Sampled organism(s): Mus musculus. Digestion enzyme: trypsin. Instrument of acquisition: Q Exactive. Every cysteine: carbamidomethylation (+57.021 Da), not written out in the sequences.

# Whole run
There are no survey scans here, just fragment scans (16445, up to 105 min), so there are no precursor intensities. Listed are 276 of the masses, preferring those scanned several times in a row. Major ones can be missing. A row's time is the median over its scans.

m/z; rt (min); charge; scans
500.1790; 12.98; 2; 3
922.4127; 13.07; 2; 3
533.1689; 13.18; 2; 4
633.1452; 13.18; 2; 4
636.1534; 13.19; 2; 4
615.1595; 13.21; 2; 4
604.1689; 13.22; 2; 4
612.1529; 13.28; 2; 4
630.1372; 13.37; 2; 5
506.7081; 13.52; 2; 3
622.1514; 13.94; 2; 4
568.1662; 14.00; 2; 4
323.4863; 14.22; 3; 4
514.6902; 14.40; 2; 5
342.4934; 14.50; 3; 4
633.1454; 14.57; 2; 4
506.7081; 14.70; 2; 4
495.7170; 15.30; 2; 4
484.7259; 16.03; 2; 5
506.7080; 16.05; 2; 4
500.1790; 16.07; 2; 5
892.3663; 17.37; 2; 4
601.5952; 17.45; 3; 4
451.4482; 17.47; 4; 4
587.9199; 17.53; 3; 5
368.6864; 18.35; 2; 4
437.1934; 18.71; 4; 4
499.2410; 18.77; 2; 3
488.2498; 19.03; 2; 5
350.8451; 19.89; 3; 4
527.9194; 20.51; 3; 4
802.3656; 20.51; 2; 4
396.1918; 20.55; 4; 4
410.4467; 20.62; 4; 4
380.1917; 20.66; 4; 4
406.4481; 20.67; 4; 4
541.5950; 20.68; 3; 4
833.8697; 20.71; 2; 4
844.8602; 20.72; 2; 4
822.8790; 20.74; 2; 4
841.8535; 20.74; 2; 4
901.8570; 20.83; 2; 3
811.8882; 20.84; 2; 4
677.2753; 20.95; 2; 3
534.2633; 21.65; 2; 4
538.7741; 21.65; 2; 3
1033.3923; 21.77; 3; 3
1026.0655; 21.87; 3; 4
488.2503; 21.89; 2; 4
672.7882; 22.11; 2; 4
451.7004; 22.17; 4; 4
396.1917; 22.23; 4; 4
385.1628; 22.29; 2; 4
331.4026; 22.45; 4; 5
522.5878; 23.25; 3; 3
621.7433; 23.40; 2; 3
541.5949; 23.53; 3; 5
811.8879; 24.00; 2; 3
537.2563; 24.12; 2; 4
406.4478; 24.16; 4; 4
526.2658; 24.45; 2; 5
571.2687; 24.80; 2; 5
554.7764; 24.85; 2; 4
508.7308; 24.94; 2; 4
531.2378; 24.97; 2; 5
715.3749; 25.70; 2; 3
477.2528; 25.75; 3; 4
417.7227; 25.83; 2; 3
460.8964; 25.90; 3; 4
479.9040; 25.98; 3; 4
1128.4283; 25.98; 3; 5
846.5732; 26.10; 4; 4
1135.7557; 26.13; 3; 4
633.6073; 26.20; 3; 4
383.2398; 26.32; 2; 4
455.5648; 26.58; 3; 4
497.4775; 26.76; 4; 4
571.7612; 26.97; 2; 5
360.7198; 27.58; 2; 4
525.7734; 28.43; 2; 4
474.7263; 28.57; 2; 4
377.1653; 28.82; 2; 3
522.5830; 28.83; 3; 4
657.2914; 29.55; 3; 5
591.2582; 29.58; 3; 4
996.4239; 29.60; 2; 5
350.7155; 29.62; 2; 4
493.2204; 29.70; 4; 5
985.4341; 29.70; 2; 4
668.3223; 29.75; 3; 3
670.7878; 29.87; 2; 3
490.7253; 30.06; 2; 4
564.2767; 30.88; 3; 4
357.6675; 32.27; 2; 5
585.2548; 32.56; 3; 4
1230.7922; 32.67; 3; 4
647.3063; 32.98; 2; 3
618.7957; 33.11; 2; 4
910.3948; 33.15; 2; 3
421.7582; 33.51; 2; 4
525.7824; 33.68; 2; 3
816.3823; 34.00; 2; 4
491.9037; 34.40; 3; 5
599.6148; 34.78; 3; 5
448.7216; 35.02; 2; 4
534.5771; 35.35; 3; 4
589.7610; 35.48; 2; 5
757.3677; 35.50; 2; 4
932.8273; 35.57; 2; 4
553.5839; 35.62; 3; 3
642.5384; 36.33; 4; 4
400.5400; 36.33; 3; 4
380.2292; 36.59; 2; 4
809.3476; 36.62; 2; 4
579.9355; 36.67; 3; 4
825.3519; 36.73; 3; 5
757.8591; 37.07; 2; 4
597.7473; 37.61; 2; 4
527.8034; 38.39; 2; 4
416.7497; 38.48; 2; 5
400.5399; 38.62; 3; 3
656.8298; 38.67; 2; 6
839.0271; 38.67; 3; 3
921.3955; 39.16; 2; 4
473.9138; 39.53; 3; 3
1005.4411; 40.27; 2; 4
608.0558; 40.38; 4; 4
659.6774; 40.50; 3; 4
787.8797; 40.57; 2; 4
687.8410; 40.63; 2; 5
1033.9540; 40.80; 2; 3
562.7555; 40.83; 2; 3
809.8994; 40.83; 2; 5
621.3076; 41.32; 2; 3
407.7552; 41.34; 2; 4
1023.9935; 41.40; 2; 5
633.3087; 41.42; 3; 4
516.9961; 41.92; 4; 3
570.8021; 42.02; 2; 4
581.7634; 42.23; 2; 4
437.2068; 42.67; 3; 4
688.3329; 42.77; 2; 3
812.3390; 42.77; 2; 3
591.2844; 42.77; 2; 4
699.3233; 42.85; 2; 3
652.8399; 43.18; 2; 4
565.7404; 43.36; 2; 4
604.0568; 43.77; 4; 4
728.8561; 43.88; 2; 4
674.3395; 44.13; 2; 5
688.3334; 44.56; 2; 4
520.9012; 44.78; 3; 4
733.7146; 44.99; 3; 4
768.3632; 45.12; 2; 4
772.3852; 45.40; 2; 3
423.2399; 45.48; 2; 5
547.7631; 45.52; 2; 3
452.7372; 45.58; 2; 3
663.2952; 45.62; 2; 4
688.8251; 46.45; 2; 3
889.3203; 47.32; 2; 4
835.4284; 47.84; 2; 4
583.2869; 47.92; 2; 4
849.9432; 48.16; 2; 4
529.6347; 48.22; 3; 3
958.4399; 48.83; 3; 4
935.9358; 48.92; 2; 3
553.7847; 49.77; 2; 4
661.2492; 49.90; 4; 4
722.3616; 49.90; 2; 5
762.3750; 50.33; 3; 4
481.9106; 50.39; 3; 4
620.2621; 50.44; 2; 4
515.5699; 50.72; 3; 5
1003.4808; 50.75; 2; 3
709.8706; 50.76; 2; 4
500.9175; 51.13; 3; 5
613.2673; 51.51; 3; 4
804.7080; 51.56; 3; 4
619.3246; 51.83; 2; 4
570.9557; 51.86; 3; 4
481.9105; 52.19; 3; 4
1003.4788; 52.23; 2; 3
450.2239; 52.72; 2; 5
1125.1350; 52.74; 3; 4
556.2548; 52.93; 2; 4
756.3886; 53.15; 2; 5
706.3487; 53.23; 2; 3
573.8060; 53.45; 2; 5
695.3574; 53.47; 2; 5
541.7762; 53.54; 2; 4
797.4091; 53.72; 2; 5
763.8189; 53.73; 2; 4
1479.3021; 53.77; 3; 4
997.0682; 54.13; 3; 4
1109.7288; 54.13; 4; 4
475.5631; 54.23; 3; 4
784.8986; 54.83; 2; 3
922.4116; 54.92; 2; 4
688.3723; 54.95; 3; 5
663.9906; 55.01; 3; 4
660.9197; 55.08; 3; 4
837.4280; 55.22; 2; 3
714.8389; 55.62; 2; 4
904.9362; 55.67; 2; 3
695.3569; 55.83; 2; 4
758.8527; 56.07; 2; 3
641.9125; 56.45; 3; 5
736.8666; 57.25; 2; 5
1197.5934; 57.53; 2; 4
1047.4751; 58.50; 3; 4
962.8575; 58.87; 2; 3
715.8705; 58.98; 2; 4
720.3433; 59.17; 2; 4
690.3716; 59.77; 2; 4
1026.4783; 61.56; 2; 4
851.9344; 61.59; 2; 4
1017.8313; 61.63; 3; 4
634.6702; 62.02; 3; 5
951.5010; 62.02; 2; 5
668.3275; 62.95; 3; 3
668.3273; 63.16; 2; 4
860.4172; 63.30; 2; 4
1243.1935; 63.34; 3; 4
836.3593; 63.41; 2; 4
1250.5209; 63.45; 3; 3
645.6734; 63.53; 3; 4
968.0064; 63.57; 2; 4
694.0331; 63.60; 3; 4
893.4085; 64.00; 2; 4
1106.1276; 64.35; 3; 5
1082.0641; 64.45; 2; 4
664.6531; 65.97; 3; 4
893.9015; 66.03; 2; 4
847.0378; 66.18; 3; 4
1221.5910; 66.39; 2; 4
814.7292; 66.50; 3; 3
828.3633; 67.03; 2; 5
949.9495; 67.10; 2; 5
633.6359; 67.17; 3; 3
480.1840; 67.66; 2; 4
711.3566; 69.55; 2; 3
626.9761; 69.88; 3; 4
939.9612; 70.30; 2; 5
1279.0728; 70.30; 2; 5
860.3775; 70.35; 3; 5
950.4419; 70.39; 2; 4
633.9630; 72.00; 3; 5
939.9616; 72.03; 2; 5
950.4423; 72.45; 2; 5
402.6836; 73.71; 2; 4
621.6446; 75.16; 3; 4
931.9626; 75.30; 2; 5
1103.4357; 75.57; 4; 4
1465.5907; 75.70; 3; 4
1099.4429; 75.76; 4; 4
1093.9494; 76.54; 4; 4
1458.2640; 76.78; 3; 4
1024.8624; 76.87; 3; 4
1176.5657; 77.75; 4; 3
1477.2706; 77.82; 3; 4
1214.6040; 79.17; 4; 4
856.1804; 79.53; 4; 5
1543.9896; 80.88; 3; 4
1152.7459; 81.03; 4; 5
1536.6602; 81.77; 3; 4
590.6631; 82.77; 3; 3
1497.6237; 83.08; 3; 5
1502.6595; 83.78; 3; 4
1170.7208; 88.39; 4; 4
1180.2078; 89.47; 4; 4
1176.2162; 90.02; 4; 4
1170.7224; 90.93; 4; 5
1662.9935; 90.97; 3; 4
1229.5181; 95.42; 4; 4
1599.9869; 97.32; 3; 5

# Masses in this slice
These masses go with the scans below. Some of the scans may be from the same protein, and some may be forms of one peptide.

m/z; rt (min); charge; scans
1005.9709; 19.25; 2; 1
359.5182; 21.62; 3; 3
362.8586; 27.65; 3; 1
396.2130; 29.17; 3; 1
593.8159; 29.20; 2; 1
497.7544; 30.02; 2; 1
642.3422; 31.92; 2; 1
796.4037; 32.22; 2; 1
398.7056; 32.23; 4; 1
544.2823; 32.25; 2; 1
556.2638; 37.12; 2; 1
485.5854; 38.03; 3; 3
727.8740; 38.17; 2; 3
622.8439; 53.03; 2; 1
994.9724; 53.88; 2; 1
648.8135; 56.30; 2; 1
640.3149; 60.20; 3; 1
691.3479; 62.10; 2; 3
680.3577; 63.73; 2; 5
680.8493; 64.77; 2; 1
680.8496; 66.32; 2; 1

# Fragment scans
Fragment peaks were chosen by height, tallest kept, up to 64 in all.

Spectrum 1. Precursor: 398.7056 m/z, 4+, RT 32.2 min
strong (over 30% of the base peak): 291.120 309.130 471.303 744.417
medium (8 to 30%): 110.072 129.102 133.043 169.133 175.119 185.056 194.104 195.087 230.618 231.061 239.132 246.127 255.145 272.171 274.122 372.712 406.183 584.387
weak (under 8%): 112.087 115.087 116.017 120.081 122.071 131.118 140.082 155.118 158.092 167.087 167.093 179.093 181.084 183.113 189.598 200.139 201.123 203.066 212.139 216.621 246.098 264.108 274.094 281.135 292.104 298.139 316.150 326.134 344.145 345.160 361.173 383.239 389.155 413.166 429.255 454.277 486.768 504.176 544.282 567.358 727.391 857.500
Ion assignments: 110.072 imm(H) | 112.087 imm(R-NH3) | 133.043 imm(C(cam)) | 158.092 y1-NH3 | 167.093 a2 | 175.119 y1 | 195.087 b2 | 200.139 internal AK | 203.066 internal DD-CO | 231.061 internal DD | 246.127 internal IC-CO | 255.145 y2-NH3 | 272.171 y2 | 274.122 internal IC | 281.135 a3 | 291.120 b3-H2O | 292.104 b3-NH3 | 309.130 b3 | 344.145 internal DDI | 345.160 internal CIA | 372.712 y6++ | 383.239 y3-NH3 | 389.155 b4-NH3 | 406.183 b4 | 429.255 y7++ | 454.277 y4-NH3 | 471.303 y4 | 486.768 y8++ | 504.176 internal DDIC | 544.282 y9++ | 567.358 y5-NH3 | 584.387 y5 | 727.391 y6-NH3 | 744.417 y6 | 857.500 y7
First choice: HGNPVDDICIAKPR
Est. probability: 0.99
Protein: Antithrombin-III (Serpinc1, P32261)

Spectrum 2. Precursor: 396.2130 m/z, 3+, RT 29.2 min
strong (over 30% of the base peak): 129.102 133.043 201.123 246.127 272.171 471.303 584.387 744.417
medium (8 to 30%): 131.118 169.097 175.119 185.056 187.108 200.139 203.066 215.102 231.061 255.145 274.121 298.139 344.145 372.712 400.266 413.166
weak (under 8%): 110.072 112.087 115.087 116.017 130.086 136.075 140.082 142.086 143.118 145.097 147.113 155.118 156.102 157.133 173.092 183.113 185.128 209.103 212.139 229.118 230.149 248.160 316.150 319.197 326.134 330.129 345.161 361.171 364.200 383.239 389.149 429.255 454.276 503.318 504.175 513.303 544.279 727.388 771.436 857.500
Relative to scan 1, the neutral mass is about 405.18 Da lighter. Shared peaks include scan 1's y2, y4, y5, y6, y6++, y7, y7++ and y9++.
Ion assignments: 112.087 imm(R-NH3) | 133.043 imm(C(cam)) | 157.133 internal IA-CO | 175.119 y1 | 185.128 internal IA | 187.108 a2 | 200.139 internal AK | 201.123 internal DI-CO | 203.066 internal DD-CO | 215.102 b2 | 229.118 internal DI | 231.061 internal DD | 246.127 internal IC-CO | 255.145 y2-NH3 | 272.171 y2 | 274.121 internal IC | 330.129 b3 | 344.145 internal DDI | 345.161 internal CIA | 364.200 y6-NH3++ | 372.712 y6++ | 383.239 y3-NH3 | 389.149 internal DIC | 400.266 y3 | 429.255 y7++ | 454.276 y4-NH3 | 471.303 y4 | 504.175 internal DDIC | 544.279 y9++ | 584.387 y5 | 727.388 y6-NH3 | 744.417 y6 | 857.500 y7
First choice: VDDICIAKPR
Est. probability: 0.99
Protein: Antithrombin-III (Serpinc1, P32261)

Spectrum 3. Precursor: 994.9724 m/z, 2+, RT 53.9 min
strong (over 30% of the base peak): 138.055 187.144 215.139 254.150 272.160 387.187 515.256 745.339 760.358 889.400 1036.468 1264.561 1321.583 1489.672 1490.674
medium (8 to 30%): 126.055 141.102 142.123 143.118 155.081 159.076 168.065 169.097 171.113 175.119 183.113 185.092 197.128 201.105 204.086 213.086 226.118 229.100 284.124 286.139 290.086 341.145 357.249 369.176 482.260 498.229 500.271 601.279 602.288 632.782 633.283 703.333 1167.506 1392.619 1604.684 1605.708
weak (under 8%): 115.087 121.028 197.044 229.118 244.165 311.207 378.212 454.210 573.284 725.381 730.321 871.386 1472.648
Ion assignments: 141.102 internal PA-CO | 143.118 internal GL-CO | 155.081 internal GP | 159.076 internal TG | 169.097 internal PA | 171.113 internal GL | 175.119 y1 | 185.092 internal SP | 187.144 a2 | 197.128 b2-H2O | 201.105 internal PM-CO | 213.086 internal DP | 215.139 b2 | 226.118 internal PAG | 229.100 internal PM | 229.118 internal LD | 244.165 a3 | 254.150 b3-H2O | 272.160 b3 | 284.124 internal DPA | 286.139 internal GLD | 341.145 internal PNE | 387.187 internal TGLD | 454.210 internal PAGPM | 482.260 b5-H2O | 498.229 y4-NH3 | 500.271 b5 | 515.256 y4 | 601.279 internal PAGPMF | 602.288 y5 | 632.782 y11++ | 633.283 y11++ iso1 | 703.333 y6 | 725.381 b8 | 745.339 y14++ | 760.358 y7 | 871.386 y8-H2O | 889.400 y8 | 1036.468 y9 | 1167.506 y10 | 1264.561 y11 | 1321.583 y12 | 1392.619 y13 | 1472.648 y14-NH3 | 1489.672 y14 | 1490.674 y14 iso1
First choice: ITGLDPAGPMFEGTSPNER
Est. probability: 0.99
Protein: Hepatic triacylglycerol lipase (Lipc, P27656)

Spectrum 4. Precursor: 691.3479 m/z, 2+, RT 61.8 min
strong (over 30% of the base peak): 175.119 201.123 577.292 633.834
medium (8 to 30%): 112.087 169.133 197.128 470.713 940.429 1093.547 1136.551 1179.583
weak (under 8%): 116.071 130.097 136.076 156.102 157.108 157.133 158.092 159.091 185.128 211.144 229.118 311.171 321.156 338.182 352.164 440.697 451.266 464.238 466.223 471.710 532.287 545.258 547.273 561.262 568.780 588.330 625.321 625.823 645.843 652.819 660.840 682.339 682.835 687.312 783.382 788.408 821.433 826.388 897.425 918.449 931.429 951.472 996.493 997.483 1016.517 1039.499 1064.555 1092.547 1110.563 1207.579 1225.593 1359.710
Ion assignments: none
First choice: unassigned

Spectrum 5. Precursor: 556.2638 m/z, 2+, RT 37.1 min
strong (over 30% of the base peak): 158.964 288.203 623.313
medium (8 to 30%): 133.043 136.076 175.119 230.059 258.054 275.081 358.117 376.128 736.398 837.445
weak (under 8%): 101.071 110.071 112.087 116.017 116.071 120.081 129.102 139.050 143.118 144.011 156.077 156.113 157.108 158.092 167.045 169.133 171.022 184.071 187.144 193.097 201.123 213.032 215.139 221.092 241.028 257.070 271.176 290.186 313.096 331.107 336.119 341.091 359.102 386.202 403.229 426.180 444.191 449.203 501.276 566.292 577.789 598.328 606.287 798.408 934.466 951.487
Ion assignments: 112.087 imm(R-NH3) | 133.043 a1 | 136.076 imm(Y) | 157.108 y1-H2O | 158.092 y1-NH3 | 175.119 y1 | 187.144 internal TL-CO | 193.097 internal GY-CO | 215.139 internal TL | 221.092 internal GY | 257.070 b2-H2O | 258.054 b2-NH3 | 271.176 y2-NH3 | 275.081 b2 | 288.203 y2 | 336.119 internal GYD | 358.117 b3-H2O | 359.102 b3-NH3 | 376.128 b3 | 386.202 y3-NH3 | 403.229 y3 | 449.203 internal LGYD | 566.292 y4 | 606.287 y5-NH3 | 623.313 y5 | 736.398 y6 | 837.445 y7 | 934.466 y8-NH3 | 951.487 y8
First choice: CNTLGYDIR
Est. probability: 0.99
Protein: Hepatic triacylglycerol lipase (Lipc, P27656)

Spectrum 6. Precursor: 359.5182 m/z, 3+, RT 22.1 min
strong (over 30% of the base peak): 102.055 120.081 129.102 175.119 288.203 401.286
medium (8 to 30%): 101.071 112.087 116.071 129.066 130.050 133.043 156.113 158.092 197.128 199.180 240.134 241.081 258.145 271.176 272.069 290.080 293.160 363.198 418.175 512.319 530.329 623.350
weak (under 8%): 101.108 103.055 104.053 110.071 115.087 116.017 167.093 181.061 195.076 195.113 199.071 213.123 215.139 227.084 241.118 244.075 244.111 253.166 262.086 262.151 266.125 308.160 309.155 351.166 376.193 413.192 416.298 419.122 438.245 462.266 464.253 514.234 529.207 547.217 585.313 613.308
Ion assignments: 102.055 imm(E) | 112.087 imm(R-NH3) | 133.043 imm(C(cam)) | 158.092 y1-NH3 | 175.119 y1 | 271.176 y2-NH3 | 288.203 y2 | 401.286 y3 | 418.175 b4 | 512.319 y4-H2O | 529.207 b5-H2O | 530.329 y4 | 547.217 b5
First choice: GCTVEELLR
Est. probability: 0.90
Protein: RAS guanyl-releasing protein 2 (Rasgrp2, Q9QUG9)

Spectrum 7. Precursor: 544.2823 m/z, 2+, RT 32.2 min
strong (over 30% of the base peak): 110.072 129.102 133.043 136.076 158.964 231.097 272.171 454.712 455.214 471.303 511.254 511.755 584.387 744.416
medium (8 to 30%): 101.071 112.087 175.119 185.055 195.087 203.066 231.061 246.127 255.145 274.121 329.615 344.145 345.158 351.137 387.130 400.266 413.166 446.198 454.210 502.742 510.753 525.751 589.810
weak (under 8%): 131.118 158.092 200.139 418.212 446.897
Against scan 2, the neutral mass is about 99.07 Da lighter. Recurring here: that scan's y1, y2, y3, y4, y5 and y6. Shifted by that mass: that scan's b3 to 231.061 (b2 here).
Ion assignments: 112.087 imm(R-NH3) | 133.043 imm(C(cam)) | 158.092 y1-NH3 | 175.119 y1 | 203.066 a2 | 231.061 b2 | 255.145 y2-NH3 | 272.171 y2 | 344.145 b3 | 345.158 internal CIA | 400.266 y3 | 471.303 y4 | 584.387 y5 | 744.416 y6
First choice: DDICIAKPR
Est. probability: 0.99
Protein: Antithrombin-III (Serpinc1, P32261)

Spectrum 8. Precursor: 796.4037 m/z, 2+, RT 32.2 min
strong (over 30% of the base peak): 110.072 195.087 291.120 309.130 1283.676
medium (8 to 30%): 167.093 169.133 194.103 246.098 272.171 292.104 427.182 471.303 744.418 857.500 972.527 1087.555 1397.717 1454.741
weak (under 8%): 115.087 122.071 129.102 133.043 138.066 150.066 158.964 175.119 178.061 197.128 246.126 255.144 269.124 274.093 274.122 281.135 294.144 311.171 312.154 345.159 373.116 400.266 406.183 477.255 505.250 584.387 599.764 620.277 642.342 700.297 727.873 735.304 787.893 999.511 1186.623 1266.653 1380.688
The same neutral mass as scan 1, at another charge and at about the same time. The peaks in common include that scan's b3, b4, y1, y2, y4, y5, y6 and y7.
Ion assignments: 110.072 imm(H) | 133.043 imm(C(cam)) | 167.093 a2 | 169.133 internal PV-CO | 175.119 y1 | 195.087 b2 | 197.128 internal PV | 246.126 internal IC-CO | 255.144 y2-NH3 | 269.124 internal GNP | 272.171 y2 | 274.122 internal IC | 281.135 a3 | 291.120 b3-H2O | 292.104 b3-NH3 | 309.130 b3 | 311.171 internal NPV | 312.154 internal PVD | 345.159 internal CIA | 400.266 y3 | 406.183 b4 | 427.182 internal PVDD | 471.303 y4 | 477.255 a5 | 505.250 b5 | 584.387 y5 | 620.277 b6 | 642.342 y11++ | 700.297 internal PVDDIC | 727.873 y13++ | 735.304 b7 | 744.418 y6 | 787.893 precursor-NH3++ | 857.500 y7 | 972.527 y8 | 1087.555 y9 | 1186.623 y10 | 1266.653 y11-NH3 | 1283.676 y11 | 1380.688 y12-NH3 | 1397.717 y12 | 1454.741 y13
First choice: HGNPVDDICIAKPR
Est. probability: 0.99
Protein: Antithrombin-III (Serpinc1, P32261)

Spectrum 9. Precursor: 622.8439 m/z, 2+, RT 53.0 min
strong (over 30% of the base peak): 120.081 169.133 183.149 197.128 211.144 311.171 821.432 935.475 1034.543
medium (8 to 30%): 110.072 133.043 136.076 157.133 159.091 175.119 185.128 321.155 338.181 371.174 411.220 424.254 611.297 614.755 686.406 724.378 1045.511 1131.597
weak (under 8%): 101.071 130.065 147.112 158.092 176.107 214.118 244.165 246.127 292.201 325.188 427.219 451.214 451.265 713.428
Ion assignments: 133.043 imm(C(cam)) | 136.076 imm(Y) | 158.092 y1-NH3 | 169.133 internal PV-CO | 175.119 y1 | 183.149 a2 | 197.128 internal PV | 211.144 b2 | 214.118 internal VN | 292.201 b3-H2O | 311.171 internal PVN | 321.155 y2-NH3 | 325.188 internal NPL | 338.181 y2 | 371.174 internal PLC | 411.220 y6++ | 424.254 b4 | 451.265 y3 | 611.297 y4 | 724.378 y5 | 821.432 y6 | 935.475 y7 | 1034.543 y8 | 1131.597 y9
First choice: IPVNPLCIYR
Est. probability: 0.99
Protein: Antithrombin-III (Serpinc1, P32261)

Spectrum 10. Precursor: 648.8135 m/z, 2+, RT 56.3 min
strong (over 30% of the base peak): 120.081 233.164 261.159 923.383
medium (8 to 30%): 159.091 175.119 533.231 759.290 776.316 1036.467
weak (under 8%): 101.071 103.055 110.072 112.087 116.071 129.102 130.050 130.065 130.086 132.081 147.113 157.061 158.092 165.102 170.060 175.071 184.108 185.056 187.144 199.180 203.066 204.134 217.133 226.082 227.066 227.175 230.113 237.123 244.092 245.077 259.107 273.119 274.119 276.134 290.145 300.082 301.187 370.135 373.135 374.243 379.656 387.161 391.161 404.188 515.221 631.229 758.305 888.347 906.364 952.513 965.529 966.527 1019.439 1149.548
Ion assignments: 101.071 imm(Q) | 112.087 imm(R-NH3) | 120.081 imm(F) | 158.092 y1-NH3 | 175.119 y1 | 199.180 internal LL-CO | 227.066 internal DE-H2O | 227.175 internal LL | 233.164 a2 | 244.092 internal QD | 245.077 internal DE | 261.159 b2 | 273.119 y2-NH3 | 276.134 internal FQ | 290.145 y2 | 373.135 internal QDE | 374.243 b3 | 379.656 y6-H2O++ | 387.161 y3-NH3 | 391.161 internal FQD | 404.188 y3 | 515.221 y4-H2O | 533.231 y4 | 631.229 y5-NH3 | 758.305 y6-H2O | 759.290 y6-NH3 | 776.316 y6 | 906.364 y7-NH3 | 923.383 y7 | 1019.439 y8-NH3 | 1036.467 y8 | 1149.548 y9
First choice: FLLFQDENDR
Est. probability: 0.99
Protein: Hepatic triacylglycerol lipase (Lipc, P27656)

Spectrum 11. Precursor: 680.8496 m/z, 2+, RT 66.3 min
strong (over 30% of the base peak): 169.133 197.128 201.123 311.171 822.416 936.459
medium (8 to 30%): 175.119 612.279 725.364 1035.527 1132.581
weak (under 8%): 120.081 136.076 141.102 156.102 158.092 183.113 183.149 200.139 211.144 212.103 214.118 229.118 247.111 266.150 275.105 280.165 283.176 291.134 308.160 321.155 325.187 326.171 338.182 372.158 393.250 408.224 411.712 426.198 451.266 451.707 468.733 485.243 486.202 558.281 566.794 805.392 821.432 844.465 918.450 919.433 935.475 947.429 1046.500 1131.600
Ion assignments: none
First choice: no confident match

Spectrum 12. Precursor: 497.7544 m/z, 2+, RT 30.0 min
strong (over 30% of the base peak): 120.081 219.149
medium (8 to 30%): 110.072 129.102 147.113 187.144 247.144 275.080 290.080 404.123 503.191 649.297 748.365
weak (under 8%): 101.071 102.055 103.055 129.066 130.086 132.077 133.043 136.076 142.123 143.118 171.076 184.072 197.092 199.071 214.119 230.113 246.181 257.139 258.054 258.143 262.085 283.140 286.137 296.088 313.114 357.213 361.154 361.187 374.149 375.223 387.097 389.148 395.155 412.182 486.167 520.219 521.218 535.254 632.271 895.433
Ion assignments: 102.055 imm(E) | 120.081 imm(F) | 129.102 y1-H2O | 130.086 y1-NH3 | 133.043 imm(C(cam)) | 147.113 y1 | 214.119 internal VN | 219.149 a2 | 246.181 y2 | 247.144 b2 | 262.085 internal CE-CO | 275.080 internal NC | 290.080 internal CE | 357.213 y3-H2O | 361.187 internal FVN | 374.149 internal VNC | 375.223 y3 | 389.148 internal CEV | 404.123 internal NCE | 503.191 internal VNCE | 521.218 internal FVNC | 535.254 y4 | 632.271 y5-NH3 | 649.297 y5 | 748.365 y6 | 895.433 y7
First choice: VFVNCEVK
Est. probability: 0.99
Protein: Hepatic triacylglycerol lipase (Lipc, P27656)

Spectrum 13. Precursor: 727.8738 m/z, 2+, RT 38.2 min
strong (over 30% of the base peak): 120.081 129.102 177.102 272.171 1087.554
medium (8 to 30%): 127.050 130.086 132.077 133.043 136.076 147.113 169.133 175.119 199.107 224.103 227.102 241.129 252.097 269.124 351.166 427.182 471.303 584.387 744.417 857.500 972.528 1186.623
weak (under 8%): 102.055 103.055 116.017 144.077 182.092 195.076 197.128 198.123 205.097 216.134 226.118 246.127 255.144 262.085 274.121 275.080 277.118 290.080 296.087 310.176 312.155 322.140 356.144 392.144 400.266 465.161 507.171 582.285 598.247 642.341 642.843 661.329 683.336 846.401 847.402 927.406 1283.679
Relative to scan 8, this peptide measures about 137.06 Da lighter. The peaks in common include that scan's y5, y6, y7, y8, y9, y10, y11 and y11++. Shifted by that mass: that scan's b4 to 269.124 (b3 here), b7 to 598.247 (b6 here).
Ion assignments: 133.043 imm(C(cam)) | 144.077 a2 | 175.119 y1 | 241.129 a3 | 252.097 b3-NH3 | 255.144 y2-NH3 | 269.124 b3 | 272.171 y2 | 312.155 internal PVD | 351.166 b4-NH3 | 400.266 y3 | 427.182 internal PVDD | 471.303 y4 | 584.387 y5 | 598.247 b6 | 642.341 y11++ | 642.843 y11++ iso1 | 744.417 y6 | 857.500 y7 | 972.528 y8 | 1087.554 y9 | 1186.623 y10 | 1283.679 y11
First choice: GNPVDDICIAKPR
Est. probability: 0.99
Protein: Antithrombin-III (Serpinc1, P32261)

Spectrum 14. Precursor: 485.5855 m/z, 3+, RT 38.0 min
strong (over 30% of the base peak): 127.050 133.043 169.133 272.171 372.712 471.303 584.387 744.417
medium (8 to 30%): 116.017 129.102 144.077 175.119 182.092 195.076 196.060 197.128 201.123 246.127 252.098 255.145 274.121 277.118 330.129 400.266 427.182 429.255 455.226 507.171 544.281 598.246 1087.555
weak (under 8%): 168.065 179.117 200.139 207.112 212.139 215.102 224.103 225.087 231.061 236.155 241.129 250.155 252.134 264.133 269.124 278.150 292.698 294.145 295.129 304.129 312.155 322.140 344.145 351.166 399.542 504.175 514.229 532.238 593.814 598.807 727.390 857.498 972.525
The same neutral mass as scan 13, at another charge and at about the same time. Shared peaks include scan 13's y2, y3, y4, y5, y6, y7, y8 and y9.
Ion assignments: 133.043 imm(C(cam)) | 144.077 a2 | 169.133 internal PV-CO | 175.119 y1 | 197.128 internal PV | 200.139 internal AK | 215.102 internal VD | 231.061 internal DD | 236.155 y4++ | 241.129 a3 | 246.127 internal IC-CO | 252.098 b3-NH3 | 255.145 y2-NH3 | 269.124 b3 | 272.171 y2 | 274.121 internal IC | 292.698 y5++ | 312.155 internal PVD | 330.129 internal VDD | 344.145 internal DDI | 351.166 b4-NH3 | 372.712 y6++ | 400.266 y3 | 427.182 internal PVDD | 429.255 y7++ | 471.303 y4 | 504.175 internal DDIC | 544.281 y9++ | 584.387 y5 | 593.814 y10++ | 598.246 b6 | 727.390 y6-NH3 | 744.417 y6 | 857.498 y7 | 972.525 y8 | 1087.555 y9
First choice: GNPVDDICIAKPR
Est. probability: 0.99
Protein: Antithrombin-III (Serpinc1, P32261)

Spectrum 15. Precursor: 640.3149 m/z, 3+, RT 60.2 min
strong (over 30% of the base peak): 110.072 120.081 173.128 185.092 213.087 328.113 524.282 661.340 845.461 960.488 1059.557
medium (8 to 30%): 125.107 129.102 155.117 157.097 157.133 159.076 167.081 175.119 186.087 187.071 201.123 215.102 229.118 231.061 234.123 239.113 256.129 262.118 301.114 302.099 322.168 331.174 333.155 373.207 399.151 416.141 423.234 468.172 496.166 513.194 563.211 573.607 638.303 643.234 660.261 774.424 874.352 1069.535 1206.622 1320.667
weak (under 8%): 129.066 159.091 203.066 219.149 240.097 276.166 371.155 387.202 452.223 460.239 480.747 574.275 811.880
Ion assignments: 110.072 imm(H) | 120.081 imm(F) | 157.097 internal SP-CO | 159.076 internal DA-CO | 167.081 internal SP-H2O | 173.128 a2 | 175.119 y1 | 185.092 internal SP | 186.087 internal AN | 187.071 internal DA | 201.123 b2 | 203.066 internal DD-CO | 213.087 internal PD | 215.102 internal VD | 231.061 internal DD | 234.123 internal NF-CO | 239.113 internal HT | 262.118 internal NF | 276.166 y2 | 301.114 internal DAN | 302.099 internal DDA | 322.168 y5-H2O++ | 328.113 internal PDD | 331.174 y5++ | 333.155 internal ANF | 399.151 internal PDDA | 416.141 internal DDAN | 423.234 y3 | 480.747 y8++ | 513.194 internal PDDAN | 524.282 y4 | 573.607 y15+++ | 660.261 internal PDDANF | 661.340 y5 | 774.424 y6 | 845.461 y7 | 960.488 y8 | 1059.557 y9 | 1206.622 y10 | 1320.667 y11
First choice: LSPDDANFVDAIHTFTR
Est. probability: 0.99
Protein: Hepatic triacylglycerol lipase (Lipc, P27656)

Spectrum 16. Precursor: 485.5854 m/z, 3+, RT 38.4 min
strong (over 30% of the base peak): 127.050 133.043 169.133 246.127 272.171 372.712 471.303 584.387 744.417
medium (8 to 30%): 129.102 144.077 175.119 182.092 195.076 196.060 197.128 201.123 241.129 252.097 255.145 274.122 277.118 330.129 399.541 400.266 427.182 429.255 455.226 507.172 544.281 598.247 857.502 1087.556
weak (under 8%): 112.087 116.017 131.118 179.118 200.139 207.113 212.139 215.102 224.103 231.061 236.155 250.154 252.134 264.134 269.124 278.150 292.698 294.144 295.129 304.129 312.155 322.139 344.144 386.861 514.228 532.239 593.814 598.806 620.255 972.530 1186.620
Same precursor as scan 14 and at about the same time. Shared peaks include scan 14's y6, y6++, y7, y7++, y8, y9, y9++ and y10++.
Ion assignments: 112.087 imm(R-NH3) | 133.043 imm(C(cam)) | 144.077 a2 | 169.133 internal PV-CO | 175.119 y1 | 197.128 internal PV | 200.139 internal AK | 215.102 internal VD | 231.061 internal DD | 236.155 y4++ | 241.129 a3 | 246.127 internal IC-CO | 252.097 b3-NH3 | 255.145 y2-NH3 | 269.124 b3 | 272.171 y2 | 274.122 internal IC | 292.698 y5++ | 312.155 internal PVD | 330.129 internal VDD | 344.144 internal DDI | 372.712 y6++ | 400.266 y3 | 427.182 internal PVDD | 429.255 y7++ | 471.303 y4 | 544.281 y9++ | 584.387 y5 | 593.814 y10++ | 598.247 b6 | 744.417 y6 | 857.502 y7 | 972.530 y8 | 1087.556 y9 | 1186.620 y10
First choice: GNPVDDICIAKPR
Est. probability: 0.99
Protein: Antithrombin-III (Serpinc1, P32261)

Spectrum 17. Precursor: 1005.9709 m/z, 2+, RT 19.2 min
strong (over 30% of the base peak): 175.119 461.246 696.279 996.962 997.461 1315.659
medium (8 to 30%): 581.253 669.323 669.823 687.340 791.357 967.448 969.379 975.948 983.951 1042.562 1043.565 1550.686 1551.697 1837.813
Ion assignments: 175.119 y1 | 461.246 y4 | 581.253 b5 | 687.340 y6 | 696.279 b6 | 969.379 b9 | 996.962 precursor-H2O++ | 997.461 precursor-NH3++ | 1042.562 y9 | 1043.565 y9 iso1 | 1315.659 y12 | 1550.686 b14 | 1551.697 b14 iso1
First choice: KATEEDGSEQKVPEATNR with a sodium ion in place of a proton (+21.982 Da); the site is not settled
Est. probability: 0.40
Protein: Antithrombin-III (Serpinc1, P32261), if the peptide is right

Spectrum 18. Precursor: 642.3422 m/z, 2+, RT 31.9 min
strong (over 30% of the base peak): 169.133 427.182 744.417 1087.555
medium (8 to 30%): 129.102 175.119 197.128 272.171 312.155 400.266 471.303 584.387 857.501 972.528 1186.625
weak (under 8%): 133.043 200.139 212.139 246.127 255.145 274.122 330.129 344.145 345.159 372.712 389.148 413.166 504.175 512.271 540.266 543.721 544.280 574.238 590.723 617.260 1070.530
Against scan 2, this peptide measures about 97.05 Da heavier. Shared peaks include scan 2's y2, y3, y4, y5, y6, y6++, y7 and y9++. Shifted by that mass: scan 2's b2 to 312.155 (b3 here), b3 to 427.182 (b4 here).
Ion assignments: 133.043 imm(C(cam)) | 169.133 a2 | 175.119 y1 | 197.128 b2 | 200.139 internal AK | 246.127 internal IC-CO | 255.145 y2-NH3 | 272.171 y2 | 274.122 internal IC | 312.155 b3 | 330.129 internal VDD | 344.145 internal DDI | 345.159 internal CIA | 372.712 y6++ | 389.148 internal DIC | 400.266 y3 | 427.182 b4 | 471.303 y4 | 504.175 internal DDIC | 512.271 a5 | 540.266 b5 | 544.280 y9++ | 584.387 y5 | 744.417 y6 | 857.501 y7 | 972.528 y8 | 1070.530 y9-NH3 | 1087.555 y9 | 1186.625 y10
First choice: PVDDICIAKPR
Est. probability: 0.99
Protein: Antithrombin-III (Serpinc1, P32261)

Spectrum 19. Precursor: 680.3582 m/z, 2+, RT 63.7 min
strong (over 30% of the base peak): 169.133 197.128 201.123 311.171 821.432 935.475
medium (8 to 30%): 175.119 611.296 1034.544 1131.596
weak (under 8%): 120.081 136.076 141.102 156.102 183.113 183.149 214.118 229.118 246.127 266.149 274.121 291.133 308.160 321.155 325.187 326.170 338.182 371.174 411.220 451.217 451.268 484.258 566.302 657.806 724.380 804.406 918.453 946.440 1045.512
Against scan 9, the neutral mass is about 115.03 Da heavier. The peaks in common include scan 9's y3, y4, y5, y6, y6++, y7, y8 and y9. Moved by the same mass: scan 9's b2 to 326.170 (b3 here).
Ion assignments: 136.076 imm(Y) | 169.133 internal PV-CO | 175.119 y1 | 197.128 internal PV | 201.123 a2 | 214.118 internal VN | 229.118 b2 | 246.127 internal LC-CO | 274.121 internal LC | 308.160 b3-H2O | 311.171 internal PVN | 321.155 y2-NH3 | 325.187 internal NPL | 326.170 b3 | 338.182 y2 | 371.174 internal PLC | 411.220 y6++ | 451.268 y3 | 484.258 internal PLCI | 566.302 y9++ | 611.296 y4 | 724.380 y5 | 804.406 y6-NH3 | 821.432 y6 | 918.453 y7-NH3 | 935.475 y7 | 1034.544 y8 | 1131.596 y9
First choice: DIPVNPLCIYR
Est. probability: 0.99
Protein: Antithrombin-III (Serpinc1, P32261)

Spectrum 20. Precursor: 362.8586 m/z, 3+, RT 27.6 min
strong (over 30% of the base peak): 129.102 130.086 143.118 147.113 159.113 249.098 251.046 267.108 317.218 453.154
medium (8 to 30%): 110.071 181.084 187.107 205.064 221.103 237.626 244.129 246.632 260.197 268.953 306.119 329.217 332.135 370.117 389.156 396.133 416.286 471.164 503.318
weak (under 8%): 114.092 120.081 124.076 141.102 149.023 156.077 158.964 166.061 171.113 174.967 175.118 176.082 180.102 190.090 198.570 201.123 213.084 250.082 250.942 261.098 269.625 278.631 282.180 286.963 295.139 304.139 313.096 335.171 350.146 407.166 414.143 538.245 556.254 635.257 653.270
Ion assignments: 110.071 imm(H) | 129.102 y1-H2O | 130.086 y1-NH3 | 143.118 internal GL-CO | 147.113 y1 | 159.113 y3++ | 171.113 internal GL | 187.107 internal SV | 198.570 b3-H2O++ | 201.123 internal LS | 205.064 internal M(ox)G | 244.129 internal SVG | 249.098 b2-H2O | 260.197 y2 | 267.108 b2 | 317.218 y3 | 350.146 b3-CH4SO | 396.133 b3-H2O | 407.166 b4-CH4SO | 414.143 b3 | 416.286 y4 | 453.154 b4-H2O | 471.164 b4 | 503.318 y5 | 653.270 b6-H2O
First choice: EHM(ox)GLSVGIK
Est. probability: 0.99
Protein: Hepatic triacylglycerol lipase (Lipc, P27656)

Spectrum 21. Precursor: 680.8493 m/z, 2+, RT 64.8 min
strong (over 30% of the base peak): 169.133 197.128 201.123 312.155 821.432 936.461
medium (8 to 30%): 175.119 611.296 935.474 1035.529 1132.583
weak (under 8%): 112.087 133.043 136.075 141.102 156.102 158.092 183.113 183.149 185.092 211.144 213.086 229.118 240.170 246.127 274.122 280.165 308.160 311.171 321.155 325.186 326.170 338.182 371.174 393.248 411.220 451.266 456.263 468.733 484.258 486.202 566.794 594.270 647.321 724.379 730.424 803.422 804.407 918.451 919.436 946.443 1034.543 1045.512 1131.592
Against scan 19, the neutral mass is about 0.98 Da heavier. Recurring here: scan 19's b3, y1, y2, y3, y4, y5, y6 and y6++. Moved by the same mass, divided by the ion's charge: scan 19's y7 to 936.461, y8 to 1035.529, y9 to 1132.583, y9++ to 566.794.
Ion assignments: 112.087 imm(R-NH3) | 133.043 imm(C(cam)) | 136.075 imm(Y) | 158.092 y1-NH3 | 169.133 internal PV-CO | 175.119 y1 | 183.149 internal IP-CO | 185.092 internal N(deam)P-CO | 197.128 internal PV | 201.123 a2 | 211.144 internal IP | 213.086 internal N(deam)P | 229.118 b2 | 246.127 internal LC-CO | 274.122 internal LC | 308.160 b3-H2O | 312.155 internal PVN(deam) | 321.155 y2-NH3 | 326.170 b3 | 338.182 y2 | 371.174 internal PLC | 411.220 y6++ | 451.266 y3 | 468.733 y7++ | 484.258 internal PLCI | 486.202 internal N(deam)PLC | 566.794 y9++ | 594.270 y4-NH3 | 611.296 y4 | 647.321 internal PLCIY | 724.379 y5 | 804.407 y6-NH3 | 821.432 y6 | 919.436 y7-NH3 | 936.461 y7 | 1035.529 y8 | 1132.583 y9
First choice: DIPVN(deam)PLCIYR
Est. probability: 0.99
Protein: Antithrombin-III (Serpinc1, P32261)

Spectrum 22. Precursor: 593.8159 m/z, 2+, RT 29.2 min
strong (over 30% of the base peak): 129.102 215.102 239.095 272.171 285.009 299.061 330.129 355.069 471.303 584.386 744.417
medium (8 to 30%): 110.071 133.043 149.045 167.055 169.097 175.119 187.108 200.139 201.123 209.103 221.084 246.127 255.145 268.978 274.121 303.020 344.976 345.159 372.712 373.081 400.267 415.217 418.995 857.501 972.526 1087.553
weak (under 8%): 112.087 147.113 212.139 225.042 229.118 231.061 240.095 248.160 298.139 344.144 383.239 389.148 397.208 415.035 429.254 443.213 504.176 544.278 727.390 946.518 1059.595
Same neutral mass as scan 2, at another charge and at about the same time. Recurring here: scan 2's y3, y4, y5, y6, y6++, y7, y7++ and y9++.
Ion assignments: 112.087 imm(R-NH3) | 133.043 imm(C(cam)) | 175.119 y1 | 187.108 a2 | 200.139 internal AK | 201.123 internal DI-CO | 215.102 b2 | 229.118 internal DI | 231.061 internal DD | 246.127 internal IC-CO | 255.145 y2-NH3 | 272.171 y2 | 274.121 internal IC | 330.129 b3 | 344.144 internal DDI | 345.159 internal CIA | 372.712 y6++ | 383.239 y3-NH3 | 389.148 internal DIC | 400.267 y3 | 415.217 a4 | 429.254 y7++ | 443.213 b4 | 471.303 y4 | 504.176 internal DDIC | 544.278 y9++ | 584.386 y5 | 727.390 y6-NH3 | 744.417 y6 | 857.501 y7 | 972.526 y8 | 1087.553 y9
First choice: VDDICIAKPR
Est. probability: 0.99
Protein: Antithrombin-III (Serpinc1, P32261)

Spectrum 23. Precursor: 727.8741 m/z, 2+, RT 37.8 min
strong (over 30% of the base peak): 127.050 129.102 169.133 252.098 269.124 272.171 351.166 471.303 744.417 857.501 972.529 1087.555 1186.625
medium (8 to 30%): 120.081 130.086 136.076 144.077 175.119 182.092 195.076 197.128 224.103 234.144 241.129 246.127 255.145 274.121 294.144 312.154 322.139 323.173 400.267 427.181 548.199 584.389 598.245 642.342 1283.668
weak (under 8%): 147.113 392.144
Same precursor as scan 13 and at about the same time. Shared peaks include scan 13's y5, y6, y7, y8, y9, y10, y11 and y11++.
Ion assignments: 144.077 a2 | 169.133 internal PV-CO | 175.119 y1 | 197.128 internal PV | 241.129 a3 | 246.127 internal IC-CO | 252.098 b3-NH3 | 255.145 y2-NH3 | 269.124 b3 | 272.171 y2 | 274.121 internal IC | 312.154 internal PVD | 351.166 b4-NH3 | 400.267 y3 | 427.181 internal PVDD | 471.303 y4 | 584.389 y5 | 598.245 b6 | 642.342 y11++ | 744.417 y6 | 857.501 y7 | 972.529 y8 | 1087.555 y9 | 1186.625 y10 | 1283.668 y11
First choice: GNPVDDICIAKPR
Est. probability: 0.99
Protein: Antithrombin-III (Serpinc1, P32261)

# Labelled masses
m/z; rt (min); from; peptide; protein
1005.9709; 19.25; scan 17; KATEEDGSEQKVPEATNR plus a sodium ion in place of a proton (+21.982 Da), site not determined (only a guess); Serpinc1, if the peptide is right
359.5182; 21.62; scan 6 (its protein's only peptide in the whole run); GCTVEELLR; Rasgrp2 (rests on one peptide)
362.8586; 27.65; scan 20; EHM(ox)GLSVGIK; Lipc
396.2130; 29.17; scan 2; VDDICIAKPR; Serpinc1
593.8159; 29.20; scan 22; VDDICIAKPR; Serpinc1
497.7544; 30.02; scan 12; VFVNCEVK; Lipc
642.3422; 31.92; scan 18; PVDDICIAKPR; Serpinc1
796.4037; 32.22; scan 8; HGNPVDDICIAKPR; Serpinc1
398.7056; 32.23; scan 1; HGNPVDDICIAKPR; Serpinc1
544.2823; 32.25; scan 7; DDICIAKPR; Serpinc1
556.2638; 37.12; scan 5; CNTLGYDIR; Lipc
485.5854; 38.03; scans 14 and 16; GNPVDDICIAKPR; Serpinc1
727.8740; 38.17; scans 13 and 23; GNPVDDICIAKPR; Serpinc1
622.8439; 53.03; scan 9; IPVNPLCIYR; Serpinc1
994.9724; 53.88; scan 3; ITGLDPAGPMFEGTSPNER; Lipc
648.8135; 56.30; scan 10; FLLFQDENDR; Lipc
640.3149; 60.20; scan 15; LSPDDANFVDAIHTFTR; Lipc
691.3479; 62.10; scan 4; no label; -
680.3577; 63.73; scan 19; DIPVNPLCIYR; Serpinc1
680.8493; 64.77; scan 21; DIPVN(deam)PLCIYR; Serpinc1
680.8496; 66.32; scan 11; no label; -

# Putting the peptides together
- Scans 1, 2, 7, 8, 9, 13, 14, 16, 18, 19, 21, 22 and 23: 7 peptides of Antithrombin-III (Serpinc1, P32261). These scans cover residues 33-57 of its 465 residues. Scan 17 may belong here too.
- Scans 3, 5, 10, 12, 15 and 20: 6 peptides of Hepatic triacylglycerol lipase (Lipc, P27656). These scans cover residues 51-60, 191-236, 322-330 and 484-491 of its 510 residues.